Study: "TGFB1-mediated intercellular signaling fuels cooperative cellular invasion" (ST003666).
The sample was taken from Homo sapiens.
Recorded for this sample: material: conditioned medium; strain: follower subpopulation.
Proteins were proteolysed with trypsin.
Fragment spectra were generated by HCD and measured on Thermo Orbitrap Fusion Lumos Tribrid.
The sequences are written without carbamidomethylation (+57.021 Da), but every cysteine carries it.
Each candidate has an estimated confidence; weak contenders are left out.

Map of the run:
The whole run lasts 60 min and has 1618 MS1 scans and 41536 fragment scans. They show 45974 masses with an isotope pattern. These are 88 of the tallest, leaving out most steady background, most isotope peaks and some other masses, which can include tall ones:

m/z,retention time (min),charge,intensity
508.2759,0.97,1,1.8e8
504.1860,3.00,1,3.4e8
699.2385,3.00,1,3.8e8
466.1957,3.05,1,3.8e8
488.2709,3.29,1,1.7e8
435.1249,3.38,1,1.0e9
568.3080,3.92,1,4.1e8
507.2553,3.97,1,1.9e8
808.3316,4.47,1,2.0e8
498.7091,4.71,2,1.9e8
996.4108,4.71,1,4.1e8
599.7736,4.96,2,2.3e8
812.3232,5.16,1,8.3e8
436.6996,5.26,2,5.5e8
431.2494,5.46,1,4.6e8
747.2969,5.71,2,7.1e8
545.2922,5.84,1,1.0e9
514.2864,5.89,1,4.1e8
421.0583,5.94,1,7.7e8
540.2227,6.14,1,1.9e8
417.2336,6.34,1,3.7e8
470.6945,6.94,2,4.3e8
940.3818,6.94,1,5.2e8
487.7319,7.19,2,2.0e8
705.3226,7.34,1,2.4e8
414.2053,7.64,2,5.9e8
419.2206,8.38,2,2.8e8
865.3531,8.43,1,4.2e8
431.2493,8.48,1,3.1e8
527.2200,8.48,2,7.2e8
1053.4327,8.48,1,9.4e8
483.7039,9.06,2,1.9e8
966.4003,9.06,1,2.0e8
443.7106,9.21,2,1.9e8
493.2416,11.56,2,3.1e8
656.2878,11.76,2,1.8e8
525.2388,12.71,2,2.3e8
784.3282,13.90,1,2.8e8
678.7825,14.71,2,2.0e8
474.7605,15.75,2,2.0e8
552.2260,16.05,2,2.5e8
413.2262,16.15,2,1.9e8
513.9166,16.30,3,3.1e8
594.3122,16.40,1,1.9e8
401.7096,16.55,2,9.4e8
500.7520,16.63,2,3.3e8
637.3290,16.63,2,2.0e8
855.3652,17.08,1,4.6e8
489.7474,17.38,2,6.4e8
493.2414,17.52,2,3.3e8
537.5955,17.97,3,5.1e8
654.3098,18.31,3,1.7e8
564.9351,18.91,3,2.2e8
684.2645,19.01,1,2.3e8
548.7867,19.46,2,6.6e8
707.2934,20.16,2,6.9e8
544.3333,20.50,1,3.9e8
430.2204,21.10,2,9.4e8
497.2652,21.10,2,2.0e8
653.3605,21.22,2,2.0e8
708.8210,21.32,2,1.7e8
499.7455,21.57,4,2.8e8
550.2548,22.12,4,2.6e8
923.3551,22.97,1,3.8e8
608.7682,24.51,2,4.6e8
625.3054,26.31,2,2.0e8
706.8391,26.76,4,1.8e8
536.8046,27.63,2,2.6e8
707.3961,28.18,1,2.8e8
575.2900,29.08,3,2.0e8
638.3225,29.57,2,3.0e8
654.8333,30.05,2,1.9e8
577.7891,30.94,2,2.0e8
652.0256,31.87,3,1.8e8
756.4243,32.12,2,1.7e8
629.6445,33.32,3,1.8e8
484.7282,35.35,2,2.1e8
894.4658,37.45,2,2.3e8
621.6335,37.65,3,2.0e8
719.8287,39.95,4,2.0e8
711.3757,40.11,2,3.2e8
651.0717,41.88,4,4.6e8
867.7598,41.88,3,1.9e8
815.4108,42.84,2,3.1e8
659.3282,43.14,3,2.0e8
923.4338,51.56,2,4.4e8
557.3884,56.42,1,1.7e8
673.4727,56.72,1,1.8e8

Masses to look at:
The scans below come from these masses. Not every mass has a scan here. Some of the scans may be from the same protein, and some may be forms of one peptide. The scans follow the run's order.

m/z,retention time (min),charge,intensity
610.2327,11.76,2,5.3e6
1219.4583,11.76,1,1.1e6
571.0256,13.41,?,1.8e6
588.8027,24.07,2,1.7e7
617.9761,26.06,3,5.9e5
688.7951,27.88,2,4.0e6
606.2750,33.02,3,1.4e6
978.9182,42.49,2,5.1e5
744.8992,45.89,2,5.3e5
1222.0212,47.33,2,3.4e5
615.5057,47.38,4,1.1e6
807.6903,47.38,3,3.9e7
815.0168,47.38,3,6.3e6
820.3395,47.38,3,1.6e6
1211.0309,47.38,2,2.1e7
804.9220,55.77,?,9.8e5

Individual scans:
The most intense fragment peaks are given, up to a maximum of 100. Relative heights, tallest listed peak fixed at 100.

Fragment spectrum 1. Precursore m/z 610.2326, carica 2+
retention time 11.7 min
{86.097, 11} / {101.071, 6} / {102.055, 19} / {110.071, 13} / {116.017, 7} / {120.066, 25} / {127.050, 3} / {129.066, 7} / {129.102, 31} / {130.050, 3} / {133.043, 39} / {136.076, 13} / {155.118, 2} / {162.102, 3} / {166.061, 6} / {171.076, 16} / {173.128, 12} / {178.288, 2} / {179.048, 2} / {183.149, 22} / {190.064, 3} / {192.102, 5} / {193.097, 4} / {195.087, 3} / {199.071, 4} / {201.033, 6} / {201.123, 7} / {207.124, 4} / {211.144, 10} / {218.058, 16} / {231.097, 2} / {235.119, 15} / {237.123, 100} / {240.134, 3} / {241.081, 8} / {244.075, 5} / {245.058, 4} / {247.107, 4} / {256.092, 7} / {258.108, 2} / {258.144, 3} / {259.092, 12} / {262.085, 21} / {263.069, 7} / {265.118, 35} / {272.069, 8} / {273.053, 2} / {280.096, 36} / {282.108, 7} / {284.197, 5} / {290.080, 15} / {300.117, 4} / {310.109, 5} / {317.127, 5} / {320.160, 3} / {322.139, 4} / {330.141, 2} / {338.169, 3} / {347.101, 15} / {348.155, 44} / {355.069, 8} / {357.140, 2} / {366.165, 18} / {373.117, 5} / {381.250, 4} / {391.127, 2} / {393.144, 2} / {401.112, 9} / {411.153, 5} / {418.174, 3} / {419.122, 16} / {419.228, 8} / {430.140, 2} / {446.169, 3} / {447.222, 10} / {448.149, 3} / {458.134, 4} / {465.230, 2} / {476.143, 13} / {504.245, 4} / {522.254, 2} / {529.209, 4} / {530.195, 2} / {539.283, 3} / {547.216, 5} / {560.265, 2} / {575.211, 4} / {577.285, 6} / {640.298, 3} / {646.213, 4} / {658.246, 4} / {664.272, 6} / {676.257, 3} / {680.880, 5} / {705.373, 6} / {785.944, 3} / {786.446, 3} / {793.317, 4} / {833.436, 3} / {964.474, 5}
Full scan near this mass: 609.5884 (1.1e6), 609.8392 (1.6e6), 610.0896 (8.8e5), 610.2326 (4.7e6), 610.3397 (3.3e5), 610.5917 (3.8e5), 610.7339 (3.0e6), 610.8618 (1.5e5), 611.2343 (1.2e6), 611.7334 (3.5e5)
Hits:
1. TYTVGCEECT [almost certain, 99%]
Peaks accounted for:
- 120.066: y1
- 280.096: y2
- 265.118: b2
- 366.165: b3
- 465.230: b4
- 522.254: b5
- 102.055: y1-H2O
- 262.085: y2-H2O
- 391.127: y3-H2O
- 247.107: b2-H2O
- 348.155: b3-H2O
- 447.222: b4-H2O
- 504.245: b5-H2O
- 664.272: b6-H2O
- 793.317: b7-H2O
- 237.123: a2
- 338.169: a3
- 240.134: int TVG-H2O
- 258.144: int TVG
- 317.127: int VGC
- 347.101: int GCE
- 401.112: int CEE-H2O
- 418.174: int TVGC
- 419.122: int CEE
- 446.169: int VGCE
- 476.143: int GCEE
- 133.043: immonium C(cam)
- 136.076: immonium Y

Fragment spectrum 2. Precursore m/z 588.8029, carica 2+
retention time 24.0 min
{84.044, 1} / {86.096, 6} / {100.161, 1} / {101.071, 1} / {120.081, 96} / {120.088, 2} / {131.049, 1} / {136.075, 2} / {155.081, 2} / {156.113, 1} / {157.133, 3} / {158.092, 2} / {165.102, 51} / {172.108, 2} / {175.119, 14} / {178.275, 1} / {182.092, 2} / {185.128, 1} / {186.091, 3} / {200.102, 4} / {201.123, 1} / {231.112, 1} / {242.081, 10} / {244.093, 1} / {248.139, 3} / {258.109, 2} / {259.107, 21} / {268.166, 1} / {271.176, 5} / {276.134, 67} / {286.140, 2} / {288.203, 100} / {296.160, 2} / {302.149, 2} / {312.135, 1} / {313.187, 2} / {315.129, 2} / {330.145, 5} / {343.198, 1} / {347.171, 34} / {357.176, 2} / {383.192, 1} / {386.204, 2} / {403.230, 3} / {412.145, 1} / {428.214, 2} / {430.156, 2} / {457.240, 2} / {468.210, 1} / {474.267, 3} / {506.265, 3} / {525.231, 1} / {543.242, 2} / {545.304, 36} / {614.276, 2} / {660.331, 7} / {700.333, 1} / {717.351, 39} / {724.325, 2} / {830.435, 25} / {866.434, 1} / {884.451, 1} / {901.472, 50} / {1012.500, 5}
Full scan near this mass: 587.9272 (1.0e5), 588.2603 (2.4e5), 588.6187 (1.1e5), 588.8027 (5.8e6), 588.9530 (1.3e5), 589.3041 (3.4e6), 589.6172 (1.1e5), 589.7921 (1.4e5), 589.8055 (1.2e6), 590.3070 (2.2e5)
Hits:
1. FQALGDAADIR [almost certain, 99%]
Peaks accounted for:
- 175.119: y1
- 288.203: y2
- 403.230: y3
- 474.267: y4
- 545.304: y5
- 660.331: y6
- 717.351: y7
- 830.435: y8
- 901.472: y9
- 276.134: b2
- 347.171: b3
- 158.092: y1-NH3
- 271.176: y2-NH3
- 386.204: y3-NH3
- 457.240: y4-NH3
- 884.451: y9-NH3
- 1012.500: y10-NH3
- 506.265: y10-H2O²⁺
- 259.107: b2-NH3
- 330.145: b3-NH3
- 248.139: a2
- 157.133: int AL-CO
- 172.108: int QA-CO
- 185.128: int AL
- 200.102: int QA
- 244.093: int GDA
- 258.109: int DAA
- 286.140: int LGD
- 313.187: int QAL
- 315.129: int GDAA
- 357.176: int ALGD
- 84.044: immonium Q-NH3
- 86.096: immonium L/I
- 101.071: immonium Q
- 120.081: immonium F

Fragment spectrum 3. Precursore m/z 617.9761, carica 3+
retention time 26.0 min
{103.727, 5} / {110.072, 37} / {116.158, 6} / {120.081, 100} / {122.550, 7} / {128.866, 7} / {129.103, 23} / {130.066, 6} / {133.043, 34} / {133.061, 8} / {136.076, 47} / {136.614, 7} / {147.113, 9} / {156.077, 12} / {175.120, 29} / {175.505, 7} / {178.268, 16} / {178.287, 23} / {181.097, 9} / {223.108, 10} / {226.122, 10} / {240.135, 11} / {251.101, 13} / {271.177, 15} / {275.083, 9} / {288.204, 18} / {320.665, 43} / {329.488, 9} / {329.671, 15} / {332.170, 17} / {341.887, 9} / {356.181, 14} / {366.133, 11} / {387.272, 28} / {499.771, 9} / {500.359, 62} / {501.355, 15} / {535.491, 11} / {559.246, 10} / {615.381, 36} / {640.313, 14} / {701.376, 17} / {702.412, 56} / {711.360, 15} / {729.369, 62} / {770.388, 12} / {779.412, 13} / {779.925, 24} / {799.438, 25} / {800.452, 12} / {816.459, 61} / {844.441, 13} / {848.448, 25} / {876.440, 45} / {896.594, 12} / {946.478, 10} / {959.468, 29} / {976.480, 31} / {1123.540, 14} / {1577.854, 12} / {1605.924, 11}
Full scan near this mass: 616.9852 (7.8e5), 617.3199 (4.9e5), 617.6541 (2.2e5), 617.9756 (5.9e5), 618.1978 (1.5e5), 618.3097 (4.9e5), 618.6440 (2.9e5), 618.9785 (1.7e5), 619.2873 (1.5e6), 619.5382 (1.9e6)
Hits:
1. PPHPQTAFCNSDLVIR [almost certain, 99%]
Peaks accounted for:
- 175.120: y1
- 288.204: y2
- 387.272: y3
- 500.359: y4
- 615.381: y5
- 702.412: y6
- 816.459: y7
- 976.480: y8
- 1123.540: y9
- 332.170: b3
- 329.671: b6²⁺
- 729.369: b7
- 876.440: b8
- 271.177: y2-NH3
- 799.438: y7-NH3
- 959.468: y8-NH3
- 640.313: b6-H2O
- 320.665: b6-H2O²⁺
- 711.360: b7-H2O
- 356.181: b7-H2O²⁺
- 701.376: a7
- 848.448: a8
- 275.083: int CN
- 110.072: immonium H
- 120.081: immonium F
- 133.043: immonium C(cam)

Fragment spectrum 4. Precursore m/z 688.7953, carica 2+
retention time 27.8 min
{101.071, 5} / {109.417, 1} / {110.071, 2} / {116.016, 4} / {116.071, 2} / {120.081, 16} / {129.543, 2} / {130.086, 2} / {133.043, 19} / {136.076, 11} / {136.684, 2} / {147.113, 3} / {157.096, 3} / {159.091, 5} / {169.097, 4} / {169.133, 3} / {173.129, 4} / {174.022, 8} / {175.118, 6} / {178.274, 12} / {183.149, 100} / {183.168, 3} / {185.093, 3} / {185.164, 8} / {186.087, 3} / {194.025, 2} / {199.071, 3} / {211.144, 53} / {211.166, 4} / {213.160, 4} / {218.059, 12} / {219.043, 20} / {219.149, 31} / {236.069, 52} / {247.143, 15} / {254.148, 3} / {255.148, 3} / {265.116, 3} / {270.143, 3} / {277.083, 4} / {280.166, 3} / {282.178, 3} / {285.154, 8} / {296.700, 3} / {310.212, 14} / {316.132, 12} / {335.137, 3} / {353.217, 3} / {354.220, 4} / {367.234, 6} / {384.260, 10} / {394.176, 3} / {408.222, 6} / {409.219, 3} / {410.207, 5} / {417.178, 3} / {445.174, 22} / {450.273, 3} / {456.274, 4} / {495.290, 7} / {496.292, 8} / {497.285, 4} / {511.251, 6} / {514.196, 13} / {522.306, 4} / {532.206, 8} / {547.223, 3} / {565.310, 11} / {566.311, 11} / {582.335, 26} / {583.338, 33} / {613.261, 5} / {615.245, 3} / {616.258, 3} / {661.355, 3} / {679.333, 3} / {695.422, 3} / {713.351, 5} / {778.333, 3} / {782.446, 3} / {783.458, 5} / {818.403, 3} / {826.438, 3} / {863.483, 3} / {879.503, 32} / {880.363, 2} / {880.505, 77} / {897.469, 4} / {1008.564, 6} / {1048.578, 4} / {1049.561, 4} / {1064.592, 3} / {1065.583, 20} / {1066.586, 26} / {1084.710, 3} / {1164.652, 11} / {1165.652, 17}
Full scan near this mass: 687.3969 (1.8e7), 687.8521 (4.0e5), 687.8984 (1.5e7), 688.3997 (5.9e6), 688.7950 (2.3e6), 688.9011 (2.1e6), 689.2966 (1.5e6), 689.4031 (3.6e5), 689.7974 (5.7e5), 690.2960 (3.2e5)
Hits:
1. FVYTPAM[Oxidation]ESVCG [more likely than not, 80%]
Peaks accounted for:
- 236.069: y2
- 335.137: y3
- 247.143: b2
- 410.207: b3
- 511.251: b4
- 218.059: y2-H2O
- 219.149: a2
- 120.081: immonium F
- 133.043: immonium C(cam)
- 136.076: immonium Y

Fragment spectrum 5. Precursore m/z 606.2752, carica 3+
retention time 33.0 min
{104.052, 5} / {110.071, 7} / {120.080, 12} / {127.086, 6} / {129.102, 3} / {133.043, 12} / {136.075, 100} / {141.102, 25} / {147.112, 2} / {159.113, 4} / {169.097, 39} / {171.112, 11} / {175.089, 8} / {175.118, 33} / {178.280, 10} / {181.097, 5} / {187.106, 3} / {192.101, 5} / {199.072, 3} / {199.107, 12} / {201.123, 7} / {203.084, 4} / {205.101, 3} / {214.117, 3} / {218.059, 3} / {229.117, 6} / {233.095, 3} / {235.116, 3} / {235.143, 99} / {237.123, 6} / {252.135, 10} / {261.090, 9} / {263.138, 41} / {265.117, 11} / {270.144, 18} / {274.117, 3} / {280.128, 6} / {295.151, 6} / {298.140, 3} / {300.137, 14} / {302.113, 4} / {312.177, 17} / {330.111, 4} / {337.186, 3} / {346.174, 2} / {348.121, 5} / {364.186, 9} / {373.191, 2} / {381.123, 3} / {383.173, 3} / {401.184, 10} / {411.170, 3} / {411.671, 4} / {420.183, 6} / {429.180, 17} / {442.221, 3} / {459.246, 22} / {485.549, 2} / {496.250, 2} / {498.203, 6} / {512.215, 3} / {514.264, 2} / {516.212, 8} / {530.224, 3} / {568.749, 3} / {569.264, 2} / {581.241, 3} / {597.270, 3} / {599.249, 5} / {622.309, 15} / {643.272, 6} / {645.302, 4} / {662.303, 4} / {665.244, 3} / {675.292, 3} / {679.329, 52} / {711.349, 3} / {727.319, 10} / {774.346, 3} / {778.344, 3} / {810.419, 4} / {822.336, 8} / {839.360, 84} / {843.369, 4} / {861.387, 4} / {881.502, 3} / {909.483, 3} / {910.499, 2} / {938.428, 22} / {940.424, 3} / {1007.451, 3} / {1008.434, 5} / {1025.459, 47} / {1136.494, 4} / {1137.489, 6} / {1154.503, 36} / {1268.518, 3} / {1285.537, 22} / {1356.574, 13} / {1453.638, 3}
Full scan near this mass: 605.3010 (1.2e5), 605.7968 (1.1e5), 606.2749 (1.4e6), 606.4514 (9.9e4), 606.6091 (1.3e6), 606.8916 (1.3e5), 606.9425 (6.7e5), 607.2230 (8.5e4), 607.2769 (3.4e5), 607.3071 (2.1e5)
Hits:
1. VYTPAMESVCGYFHR [almost certain, 99%]
Peaks accounted for:
- 175.118: y1
- 312.177: y2
- 459.246: y3
- 622.309: y4
- 679.329: y5
- 839.360: y6
- 420.183: y6²⁺
- 938.428: y7
- 1025.459: y8
- 1154.503: y9
- 1285.537: y10
- 643.272: y10²⁺
- 1356.574: y11
- 1453.638: y12
- 727.319: y12²⁺
- 263.138: b2
- 364.186: b3
- 295.151: y2-NH3
- 442.221: y3-NH3
- 662.303: y5-NH3
- 822.336: y6-NH3
- 411.671: y6-NH3²⁺
- 1007.451: y8-H2O
- 1008.434: y8-NH3
- 1136.494: y9-H2O
- 568.749: y9-H2O²⁺
- 1268.518: y10-NH3
- 346.174: b3-H2O
- 514.264: b5-H2O
- 645.302: b6-H2O
- 774.346: b7-H2O
- 861.387: b8-H2O
- 235.143: a2
- 141.102: int PA-CO
- 159.113: int SV-CO
- 169.097: int PA
- 171.112: int TP-CO
- 175.089: int AM-CO
- 181.097: int TP-H2O
- 187.106: int SV
- 199.107: int TP
- 203.084: int AM
- 218.059: int CG
- 233.095: int ME-CO
- 237.123: int YT-CO
- 252.135: int TPA-H2O
- 261.090: int ME
- 265.117: int YT
- 270.144: int TPA
- 300.137: int PAM
- 330.111: int MES-H2O
- 348.121: int MES
- 381.123: int CGY
- 401.184: int TPAM
- 429.180: int PAME
- 516.212: int PAMES
- 104.052: immonium M
- 110.071: immonium H
- 120.080: immonium F
- 133.043: immonium C(cam)
- 136.075: immonium Y
- 1137.489: y9-H2O iso1

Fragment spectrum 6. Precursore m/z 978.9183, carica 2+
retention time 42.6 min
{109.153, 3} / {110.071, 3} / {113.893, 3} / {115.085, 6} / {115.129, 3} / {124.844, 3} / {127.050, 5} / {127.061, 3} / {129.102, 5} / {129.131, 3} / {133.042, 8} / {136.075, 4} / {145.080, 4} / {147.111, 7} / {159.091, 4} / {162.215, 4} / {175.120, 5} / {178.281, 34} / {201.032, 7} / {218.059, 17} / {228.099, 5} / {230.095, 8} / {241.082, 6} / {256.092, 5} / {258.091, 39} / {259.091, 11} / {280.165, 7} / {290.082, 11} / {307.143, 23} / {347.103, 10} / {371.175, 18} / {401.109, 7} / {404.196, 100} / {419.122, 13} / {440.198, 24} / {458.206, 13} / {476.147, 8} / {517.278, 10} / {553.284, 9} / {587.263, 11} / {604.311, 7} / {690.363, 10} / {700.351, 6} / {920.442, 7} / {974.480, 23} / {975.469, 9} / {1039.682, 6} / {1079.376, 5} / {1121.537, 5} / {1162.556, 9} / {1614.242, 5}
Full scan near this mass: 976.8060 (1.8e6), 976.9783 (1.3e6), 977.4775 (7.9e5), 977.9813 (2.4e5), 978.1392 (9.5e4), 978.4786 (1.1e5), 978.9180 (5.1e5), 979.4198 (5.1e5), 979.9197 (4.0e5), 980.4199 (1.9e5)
Hits:
1. GCEECTVFPCLSIPCK [almost certain, 99%]
Peaks accounted for:
- 147.111: y1
- 307.143: y2
- 404.196: y3
- 517.278: y4
- 604.311: y5
- 974.480: y8
- 1121.537: y9
- 218.059: b2
- 347.103: b3
- 476.147: b4
- 129.102: y1-H2O
- 371.175: int PCL
- 401.109: int CEE-H2O
- 419.122: int CEE
- 458.206: int PCLS
- 133.042: immonium C(cam)

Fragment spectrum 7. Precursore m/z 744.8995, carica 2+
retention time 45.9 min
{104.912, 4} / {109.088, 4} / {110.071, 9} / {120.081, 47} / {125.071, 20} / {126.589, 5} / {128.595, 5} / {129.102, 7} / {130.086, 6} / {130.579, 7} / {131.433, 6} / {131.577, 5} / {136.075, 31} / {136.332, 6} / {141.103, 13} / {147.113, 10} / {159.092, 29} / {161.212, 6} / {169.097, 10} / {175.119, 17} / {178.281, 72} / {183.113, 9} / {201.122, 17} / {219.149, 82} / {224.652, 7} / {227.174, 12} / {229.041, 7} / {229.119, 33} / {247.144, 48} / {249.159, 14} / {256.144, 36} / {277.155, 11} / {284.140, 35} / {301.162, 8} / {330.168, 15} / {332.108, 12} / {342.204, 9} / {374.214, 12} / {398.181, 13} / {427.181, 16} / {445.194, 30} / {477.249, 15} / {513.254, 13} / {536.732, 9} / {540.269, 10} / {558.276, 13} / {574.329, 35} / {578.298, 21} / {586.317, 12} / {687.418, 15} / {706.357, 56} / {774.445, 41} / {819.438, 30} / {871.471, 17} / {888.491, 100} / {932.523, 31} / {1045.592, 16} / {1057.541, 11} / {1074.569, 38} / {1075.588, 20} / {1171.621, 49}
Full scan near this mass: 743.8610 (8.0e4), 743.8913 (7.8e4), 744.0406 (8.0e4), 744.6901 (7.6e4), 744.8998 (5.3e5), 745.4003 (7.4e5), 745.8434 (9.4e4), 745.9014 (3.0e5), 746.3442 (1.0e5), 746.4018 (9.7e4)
Hits:
1. FVAPWNSLSLAQR [almost certain, 99%]
Peaks accounted for:
- 175.119: y1
- 374.214: y3
- 574.329: y5
- 687.418: y6
- 774.445: y7
- 888.491: y8
- 1074.569: y9
- 1171.621: y10
- 586.317: y10²⁺
- 247.144: b2
- 871.471: y8-NH3
- 1057.541: y9-NH3
- 219.149: a2
- 141.103: int AP-CO
- 169.097: int AP
- 183.113: int SL-H2O
- 201.122: int SL
- 256.144: int PW-CO
- 284.140: int PW
- 398.181: int PWN
- 120.081: immonium F
- 159.092: immonium W

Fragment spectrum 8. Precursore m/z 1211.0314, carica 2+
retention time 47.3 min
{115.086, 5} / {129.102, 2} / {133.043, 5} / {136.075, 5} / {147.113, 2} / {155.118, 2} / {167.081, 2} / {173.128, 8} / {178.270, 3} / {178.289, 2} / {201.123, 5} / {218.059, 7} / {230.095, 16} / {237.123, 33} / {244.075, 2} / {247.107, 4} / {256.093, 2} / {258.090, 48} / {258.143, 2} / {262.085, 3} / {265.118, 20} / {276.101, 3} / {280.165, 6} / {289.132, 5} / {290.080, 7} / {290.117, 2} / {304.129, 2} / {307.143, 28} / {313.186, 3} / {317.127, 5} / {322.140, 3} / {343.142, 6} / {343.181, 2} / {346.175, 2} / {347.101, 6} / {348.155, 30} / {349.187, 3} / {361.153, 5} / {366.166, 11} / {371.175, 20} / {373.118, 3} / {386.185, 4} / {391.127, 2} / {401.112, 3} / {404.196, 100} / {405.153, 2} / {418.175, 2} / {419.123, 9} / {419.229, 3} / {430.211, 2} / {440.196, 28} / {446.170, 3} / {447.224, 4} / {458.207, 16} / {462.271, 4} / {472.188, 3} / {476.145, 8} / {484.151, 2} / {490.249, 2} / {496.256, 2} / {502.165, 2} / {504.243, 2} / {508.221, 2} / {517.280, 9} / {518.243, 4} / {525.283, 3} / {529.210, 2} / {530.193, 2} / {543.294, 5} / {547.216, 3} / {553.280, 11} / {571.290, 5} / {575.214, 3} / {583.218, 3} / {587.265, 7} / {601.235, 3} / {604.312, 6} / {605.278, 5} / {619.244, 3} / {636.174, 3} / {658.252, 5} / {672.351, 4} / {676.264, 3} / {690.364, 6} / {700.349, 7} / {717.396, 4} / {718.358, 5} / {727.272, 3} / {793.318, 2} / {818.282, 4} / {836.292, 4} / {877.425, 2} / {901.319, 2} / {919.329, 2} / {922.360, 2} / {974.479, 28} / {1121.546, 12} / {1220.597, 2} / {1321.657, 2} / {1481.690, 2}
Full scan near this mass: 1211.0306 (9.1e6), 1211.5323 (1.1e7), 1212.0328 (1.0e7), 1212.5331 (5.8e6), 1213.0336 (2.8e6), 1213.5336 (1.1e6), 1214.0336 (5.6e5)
Compared with scan 6, the neutral mass is about 464.23 Da heavier. The peaks in common include that scan's y1, y2, y3, y4, y5, y8 and y9.
Hits:
1. TYTVGCEECTVFPCLSIPCK [almost certain, 99%]
Peaks accounted for:
- 147.113: y1
- 307.143: y2
- 404.196: y3
- 517.280: y4
- 604.312: y5
- 717.396: y6
- 877.425: y7
- 974.479: y8
- 1121.546: y9
- 1321.657: y11
- 1481.690: y12
- 265.118: b2
- 366.166: b3
- 129.102: y1-H2O
- 289.132: y2-H2O
- 290.117: y2-NH3
- 386.185: y3-H2O
- 247.107: b2-H2O
- 348.155: b3-H2O
- 447.224: b4-H2O
- 504.243: b5-H2O
- 793.318: b7-H2O
- 922.360: b8-H2O
- 237.123: a2
- 173.128: int TV-CO
- 201.123: int TV
- 218.059: int GC
- 230.095: int PC-CO
- 244.075: int CT-H2O
- 258.090: int PC
- 258.143: int TVG
- 262.085: int CT
- 290.080: int CE
- 317.127: int VGC
- 343.142: int CTV-H2O
- 347.101: int GCE
- 361.153: int CTV
- 371.175: int PCL
- 373.118: int ECT-H2O
- 391.127: int ECT
- 401.112: int CEE-H2O
- 418.175: int TVGC
- 419.123: int CEE
- 446.170: int VGCE
- 458.207: int PCLS
- 476.145: int GCEE
- 508.221: int CTVF
- 518.243: int FPCL
- 571.290: int PCLSI
- 133.043: immonium C(cam)
- 136.075: immonium Y

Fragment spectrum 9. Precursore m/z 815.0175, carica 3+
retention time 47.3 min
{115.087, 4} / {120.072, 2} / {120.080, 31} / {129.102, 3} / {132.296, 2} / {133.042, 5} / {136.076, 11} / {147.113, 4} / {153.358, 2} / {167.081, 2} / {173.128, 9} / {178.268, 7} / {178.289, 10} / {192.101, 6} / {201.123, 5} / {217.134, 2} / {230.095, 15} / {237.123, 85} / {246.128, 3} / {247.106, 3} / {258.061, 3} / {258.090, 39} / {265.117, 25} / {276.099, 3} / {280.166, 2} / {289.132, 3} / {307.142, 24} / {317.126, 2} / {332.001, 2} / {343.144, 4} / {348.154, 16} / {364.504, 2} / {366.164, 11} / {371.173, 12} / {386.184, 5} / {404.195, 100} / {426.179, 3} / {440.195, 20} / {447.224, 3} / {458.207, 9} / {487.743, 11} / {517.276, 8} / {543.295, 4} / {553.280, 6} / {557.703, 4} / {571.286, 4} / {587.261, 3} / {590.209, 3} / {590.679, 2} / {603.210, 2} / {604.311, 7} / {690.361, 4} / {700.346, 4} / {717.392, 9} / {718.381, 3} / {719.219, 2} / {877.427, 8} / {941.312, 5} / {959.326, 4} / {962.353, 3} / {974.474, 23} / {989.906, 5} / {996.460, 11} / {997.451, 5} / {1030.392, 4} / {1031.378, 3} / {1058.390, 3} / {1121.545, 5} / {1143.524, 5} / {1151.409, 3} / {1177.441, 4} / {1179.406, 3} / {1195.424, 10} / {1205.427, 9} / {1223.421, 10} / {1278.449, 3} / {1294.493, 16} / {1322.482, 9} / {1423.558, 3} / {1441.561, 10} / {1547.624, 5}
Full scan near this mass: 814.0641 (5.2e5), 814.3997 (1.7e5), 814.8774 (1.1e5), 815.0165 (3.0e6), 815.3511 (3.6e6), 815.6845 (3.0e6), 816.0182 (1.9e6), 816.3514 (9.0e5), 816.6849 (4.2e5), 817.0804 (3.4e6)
Compared with scan 8, the neutral mass is about 21.98 Da heavier. Shared peaks include scan 8's y2, y3, y4, y5, y6, y7, y8 and y9.
Hits:
1. TYTVGCEECTVFPCLSIPCK + a sodium ion in place of a proton (+21.982 Da) (site open) [highly likely, 90%]
Peaks accounted for:
- 147.113: y1
- 307.142: y2
- 404.195: y3
- 517.276: y4
- 604.311: y5
- 717.392: y6
- 877.427: y7
- 974.474: y8
- 487.743: y8²⁺
- 1121.545: y9
- 989.906: y16²⁺
- 265.117: b2
- 366.164: b3
- 962.353: b8
- 1223.421: b10
- 1322.482: b11
- 129.102: y1-H2O
- 289.132: y2-H2O
- 386.184: y3-H2O
- 247.106: b2-H2O
- 348.154: b3-H2O
- 447.224: b4-H2O
- 1205.427: b10-H2O
- 237.123: a2
- 173.128: int TV-CO
- 201.123: int TV
- 230.095: int PC-CO
- 258.090: int PC
- 317.126: int VGC
- 371.173: int PCL
- 458.207: int PCLS
- 571.286: int PCLSI
- 120.080: immonium F
- 133.042: immonium C(cam)
- 136.076: immonium Y

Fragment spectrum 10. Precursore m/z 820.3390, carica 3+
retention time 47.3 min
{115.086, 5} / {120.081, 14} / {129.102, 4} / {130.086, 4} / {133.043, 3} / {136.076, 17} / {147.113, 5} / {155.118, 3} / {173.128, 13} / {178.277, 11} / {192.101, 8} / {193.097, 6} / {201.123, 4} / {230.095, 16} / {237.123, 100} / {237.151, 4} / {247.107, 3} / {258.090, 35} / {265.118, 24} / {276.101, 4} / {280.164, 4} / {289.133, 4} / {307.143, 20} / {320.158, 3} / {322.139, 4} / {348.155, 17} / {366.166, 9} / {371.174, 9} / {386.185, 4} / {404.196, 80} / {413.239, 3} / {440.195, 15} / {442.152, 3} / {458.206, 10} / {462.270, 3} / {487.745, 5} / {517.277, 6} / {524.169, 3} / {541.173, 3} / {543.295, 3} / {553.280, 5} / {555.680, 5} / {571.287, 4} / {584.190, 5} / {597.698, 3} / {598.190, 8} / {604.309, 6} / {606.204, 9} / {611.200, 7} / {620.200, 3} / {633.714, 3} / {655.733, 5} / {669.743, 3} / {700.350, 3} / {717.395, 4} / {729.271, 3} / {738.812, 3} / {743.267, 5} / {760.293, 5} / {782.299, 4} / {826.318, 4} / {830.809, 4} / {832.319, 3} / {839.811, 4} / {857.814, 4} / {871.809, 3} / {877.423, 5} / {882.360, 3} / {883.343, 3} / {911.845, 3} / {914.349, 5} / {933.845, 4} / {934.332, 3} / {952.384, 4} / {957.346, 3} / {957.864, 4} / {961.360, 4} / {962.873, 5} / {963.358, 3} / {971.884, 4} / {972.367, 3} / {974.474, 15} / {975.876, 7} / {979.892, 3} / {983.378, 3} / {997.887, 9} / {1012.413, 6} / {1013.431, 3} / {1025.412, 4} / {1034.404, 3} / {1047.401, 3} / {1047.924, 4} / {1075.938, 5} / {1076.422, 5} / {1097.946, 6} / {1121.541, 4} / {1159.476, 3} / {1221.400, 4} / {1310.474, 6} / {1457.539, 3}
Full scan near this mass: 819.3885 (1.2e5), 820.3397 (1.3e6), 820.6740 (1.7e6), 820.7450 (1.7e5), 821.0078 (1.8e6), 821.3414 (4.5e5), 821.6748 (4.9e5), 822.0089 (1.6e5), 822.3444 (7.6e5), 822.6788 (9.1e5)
Relative to scan 8, the neutral mass is about 37.95 Da heavier. The peaks in common include that scan's y2, y3, y4, y5, y6, y7, y8 and y9.
Hits:
1. TYTVGCEECTVFPCLSIPCK and a calcium ion in place of two protons (+37.947 Da), position not fixed by the fragments [highly likely, 90%]
Peaks accounted for:
- 147.113: y1
- 307.143: y2
- 404.196: y3
- 517.277: y4
- 604.309: y5
- 717.395: y6
- 877.423: y7
- 974.474: y8
- 487.745: y8²⁺
- 1121.541: y9
- 997.887: y16²⁺
- 1097.946: y18²⁺
- 265.118: b2
- 366.166: b3
- 129.102: y1-H2O
- 130.086: y1-NH3
- 289.133: y2-H2O
- 386.185: y3-H2O
- 247.107: b2-H2O
- 348.155: b3-H2O
- 1221.400: b10-H2O
- 237.123: a2
- 173.128: int TV-CO
- 201.123: int TV
- 230.095: int PC-CO
- 258.090: int PC
- 371.174: int PCL
- 458.206: int PCLS
- 571.287: int PCLSI
- 120.081: immonium F
- 133.043: immonium C(cam)
- 136.076: immonium Y

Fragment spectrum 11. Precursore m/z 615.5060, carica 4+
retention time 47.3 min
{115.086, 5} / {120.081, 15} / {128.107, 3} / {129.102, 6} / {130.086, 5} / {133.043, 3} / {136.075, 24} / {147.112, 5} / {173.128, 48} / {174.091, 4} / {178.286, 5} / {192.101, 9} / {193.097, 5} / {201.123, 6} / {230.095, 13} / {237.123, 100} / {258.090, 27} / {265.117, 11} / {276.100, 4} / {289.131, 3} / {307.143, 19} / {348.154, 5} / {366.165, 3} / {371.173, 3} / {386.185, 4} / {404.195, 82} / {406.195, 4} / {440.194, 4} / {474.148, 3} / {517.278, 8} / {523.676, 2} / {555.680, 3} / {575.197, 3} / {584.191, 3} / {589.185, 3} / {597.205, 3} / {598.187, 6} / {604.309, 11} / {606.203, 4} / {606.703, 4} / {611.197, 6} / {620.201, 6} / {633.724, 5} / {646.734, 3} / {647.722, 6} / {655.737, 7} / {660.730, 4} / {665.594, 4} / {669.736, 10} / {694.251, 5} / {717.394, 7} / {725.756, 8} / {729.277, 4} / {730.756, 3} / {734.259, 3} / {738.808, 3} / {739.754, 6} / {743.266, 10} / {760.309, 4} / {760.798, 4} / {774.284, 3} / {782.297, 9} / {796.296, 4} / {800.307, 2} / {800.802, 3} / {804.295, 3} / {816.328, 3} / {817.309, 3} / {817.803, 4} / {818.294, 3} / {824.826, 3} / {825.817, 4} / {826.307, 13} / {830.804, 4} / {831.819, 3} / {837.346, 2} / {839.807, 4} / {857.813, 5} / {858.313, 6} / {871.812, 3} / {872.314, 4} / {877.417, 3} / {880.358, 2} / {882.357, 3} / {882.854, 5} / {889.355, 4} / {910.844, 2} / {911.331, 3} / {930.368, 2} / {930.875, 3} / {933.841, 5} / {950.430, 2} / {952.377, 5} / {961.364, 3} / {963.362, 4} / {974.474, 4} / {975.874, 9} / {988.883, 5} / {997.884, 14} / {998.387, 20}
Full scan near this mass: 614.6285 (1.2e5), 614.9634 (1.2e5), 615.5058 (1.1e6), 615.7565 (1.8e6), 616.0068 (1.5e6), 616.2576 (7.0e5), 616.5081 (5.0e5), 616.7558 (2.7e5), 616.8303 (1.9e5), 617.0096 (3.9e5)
Same neutral mass as scan 10, in a different charge state and at about the same time. Recurring here: scan 10's y2, y3, y4, y5, y6, y7, y8 and y16²⁺.
Hits:
1. TYTVGCEECTVFPCLSIPCK with a calcium ion in place of two protons (+37.947 Da) (unlocalised) [highly likely, 90%]
Peaks accounted for:
- 147.112: y1
- 307.143: y2
- 404.195: y3
- 517.278: y4
- 604.309: y5
- 717.394: y6
- 877.417: y7
- 974.474: y8
- 889.355: y14²⁺
- 997.884: y16²⁺
- 265.117: b2
- 366.165: b3
- 129.102: y1-H2O
- 130.086: y1-NH3
- 289.131: y2-H2O
- 386.185: y3-H2O
- 880.358: y14-H2O²⁺
- 988.883: y16-H2O²⁺
- 348.154: b3-H2O
- 237.123: a2
- 173.128: int TV-CO
- 201.123: int TV
- 230.095: int PC-CO
- 258.090: int PC
- 371.173: int PCL
- 120.081: immonium F
- 133.043: immonium C(cam)
- 136.075: immonium Y
- 998.387: y16²⁺ iso1

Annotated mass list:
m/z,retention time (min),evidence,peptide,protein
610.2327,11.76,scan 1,TYTVGCEECT,TIMP1
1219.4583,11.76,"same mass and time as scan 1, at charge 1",TYTVGCEECT,TIMP1
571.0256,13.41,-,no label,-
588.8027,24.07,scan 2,FQALGDAADIR,TIMP1
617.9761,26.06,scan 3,PPHPQTAFCNSDLVIR,TIMP1
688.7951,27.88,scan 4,FVYTPAM[Oxidation]ESVCG (uncertain),"TIMP1, if the peptide is right"
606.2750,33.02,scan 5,VYTPAMESVCGYFHR,TIMP1
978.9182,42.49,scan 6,GCEECTVFPCLSIPCK,TIMP1
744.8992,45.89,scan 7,FVAPWNSLSLAQR,TIMP1
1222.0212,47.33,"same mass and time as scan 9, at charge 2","TYTVGCEECTVFPCLSIPCK and a sodium ion in place of a proton (+21.982 Da), position not fixed by the fragments",TIMP1
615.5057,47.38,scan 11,"TYTVGCEECTVFPCLSIPCK plus a calcium ion in place of two protons (+37.947 Da), site not determined",TIMP1
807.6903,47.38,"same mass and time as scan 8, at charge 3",TYTVGCEECTVFPCLSIPCK,TIMP1
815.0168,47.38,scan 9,TYTVGCEECTVFPCLSIPCK with a sodium ion in place of a proton (+21.982 Da); the site is not settled,TIMP1
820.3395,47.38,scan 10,TYTVGCEECTVFPCLSIPCK with a calcium ion in place of two protons (+37.947 Da) (unlocalised),TIMP1
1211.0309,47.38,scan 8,TYTVGCEECTVFPCLSIPCK,TIMP1
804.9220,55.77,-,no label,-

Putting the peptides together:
- Scans 1, 2, 3, 5, 6, 7, 8, 9, 10 and 11: 7 peptides of Metalloproteinase inhibitor 1 (TIMP1, P01033). These scans cover residues 28-43, 72-82, 84-98, 124-136 and 142-161 of its 207 residues. Scan 4 may belong here too.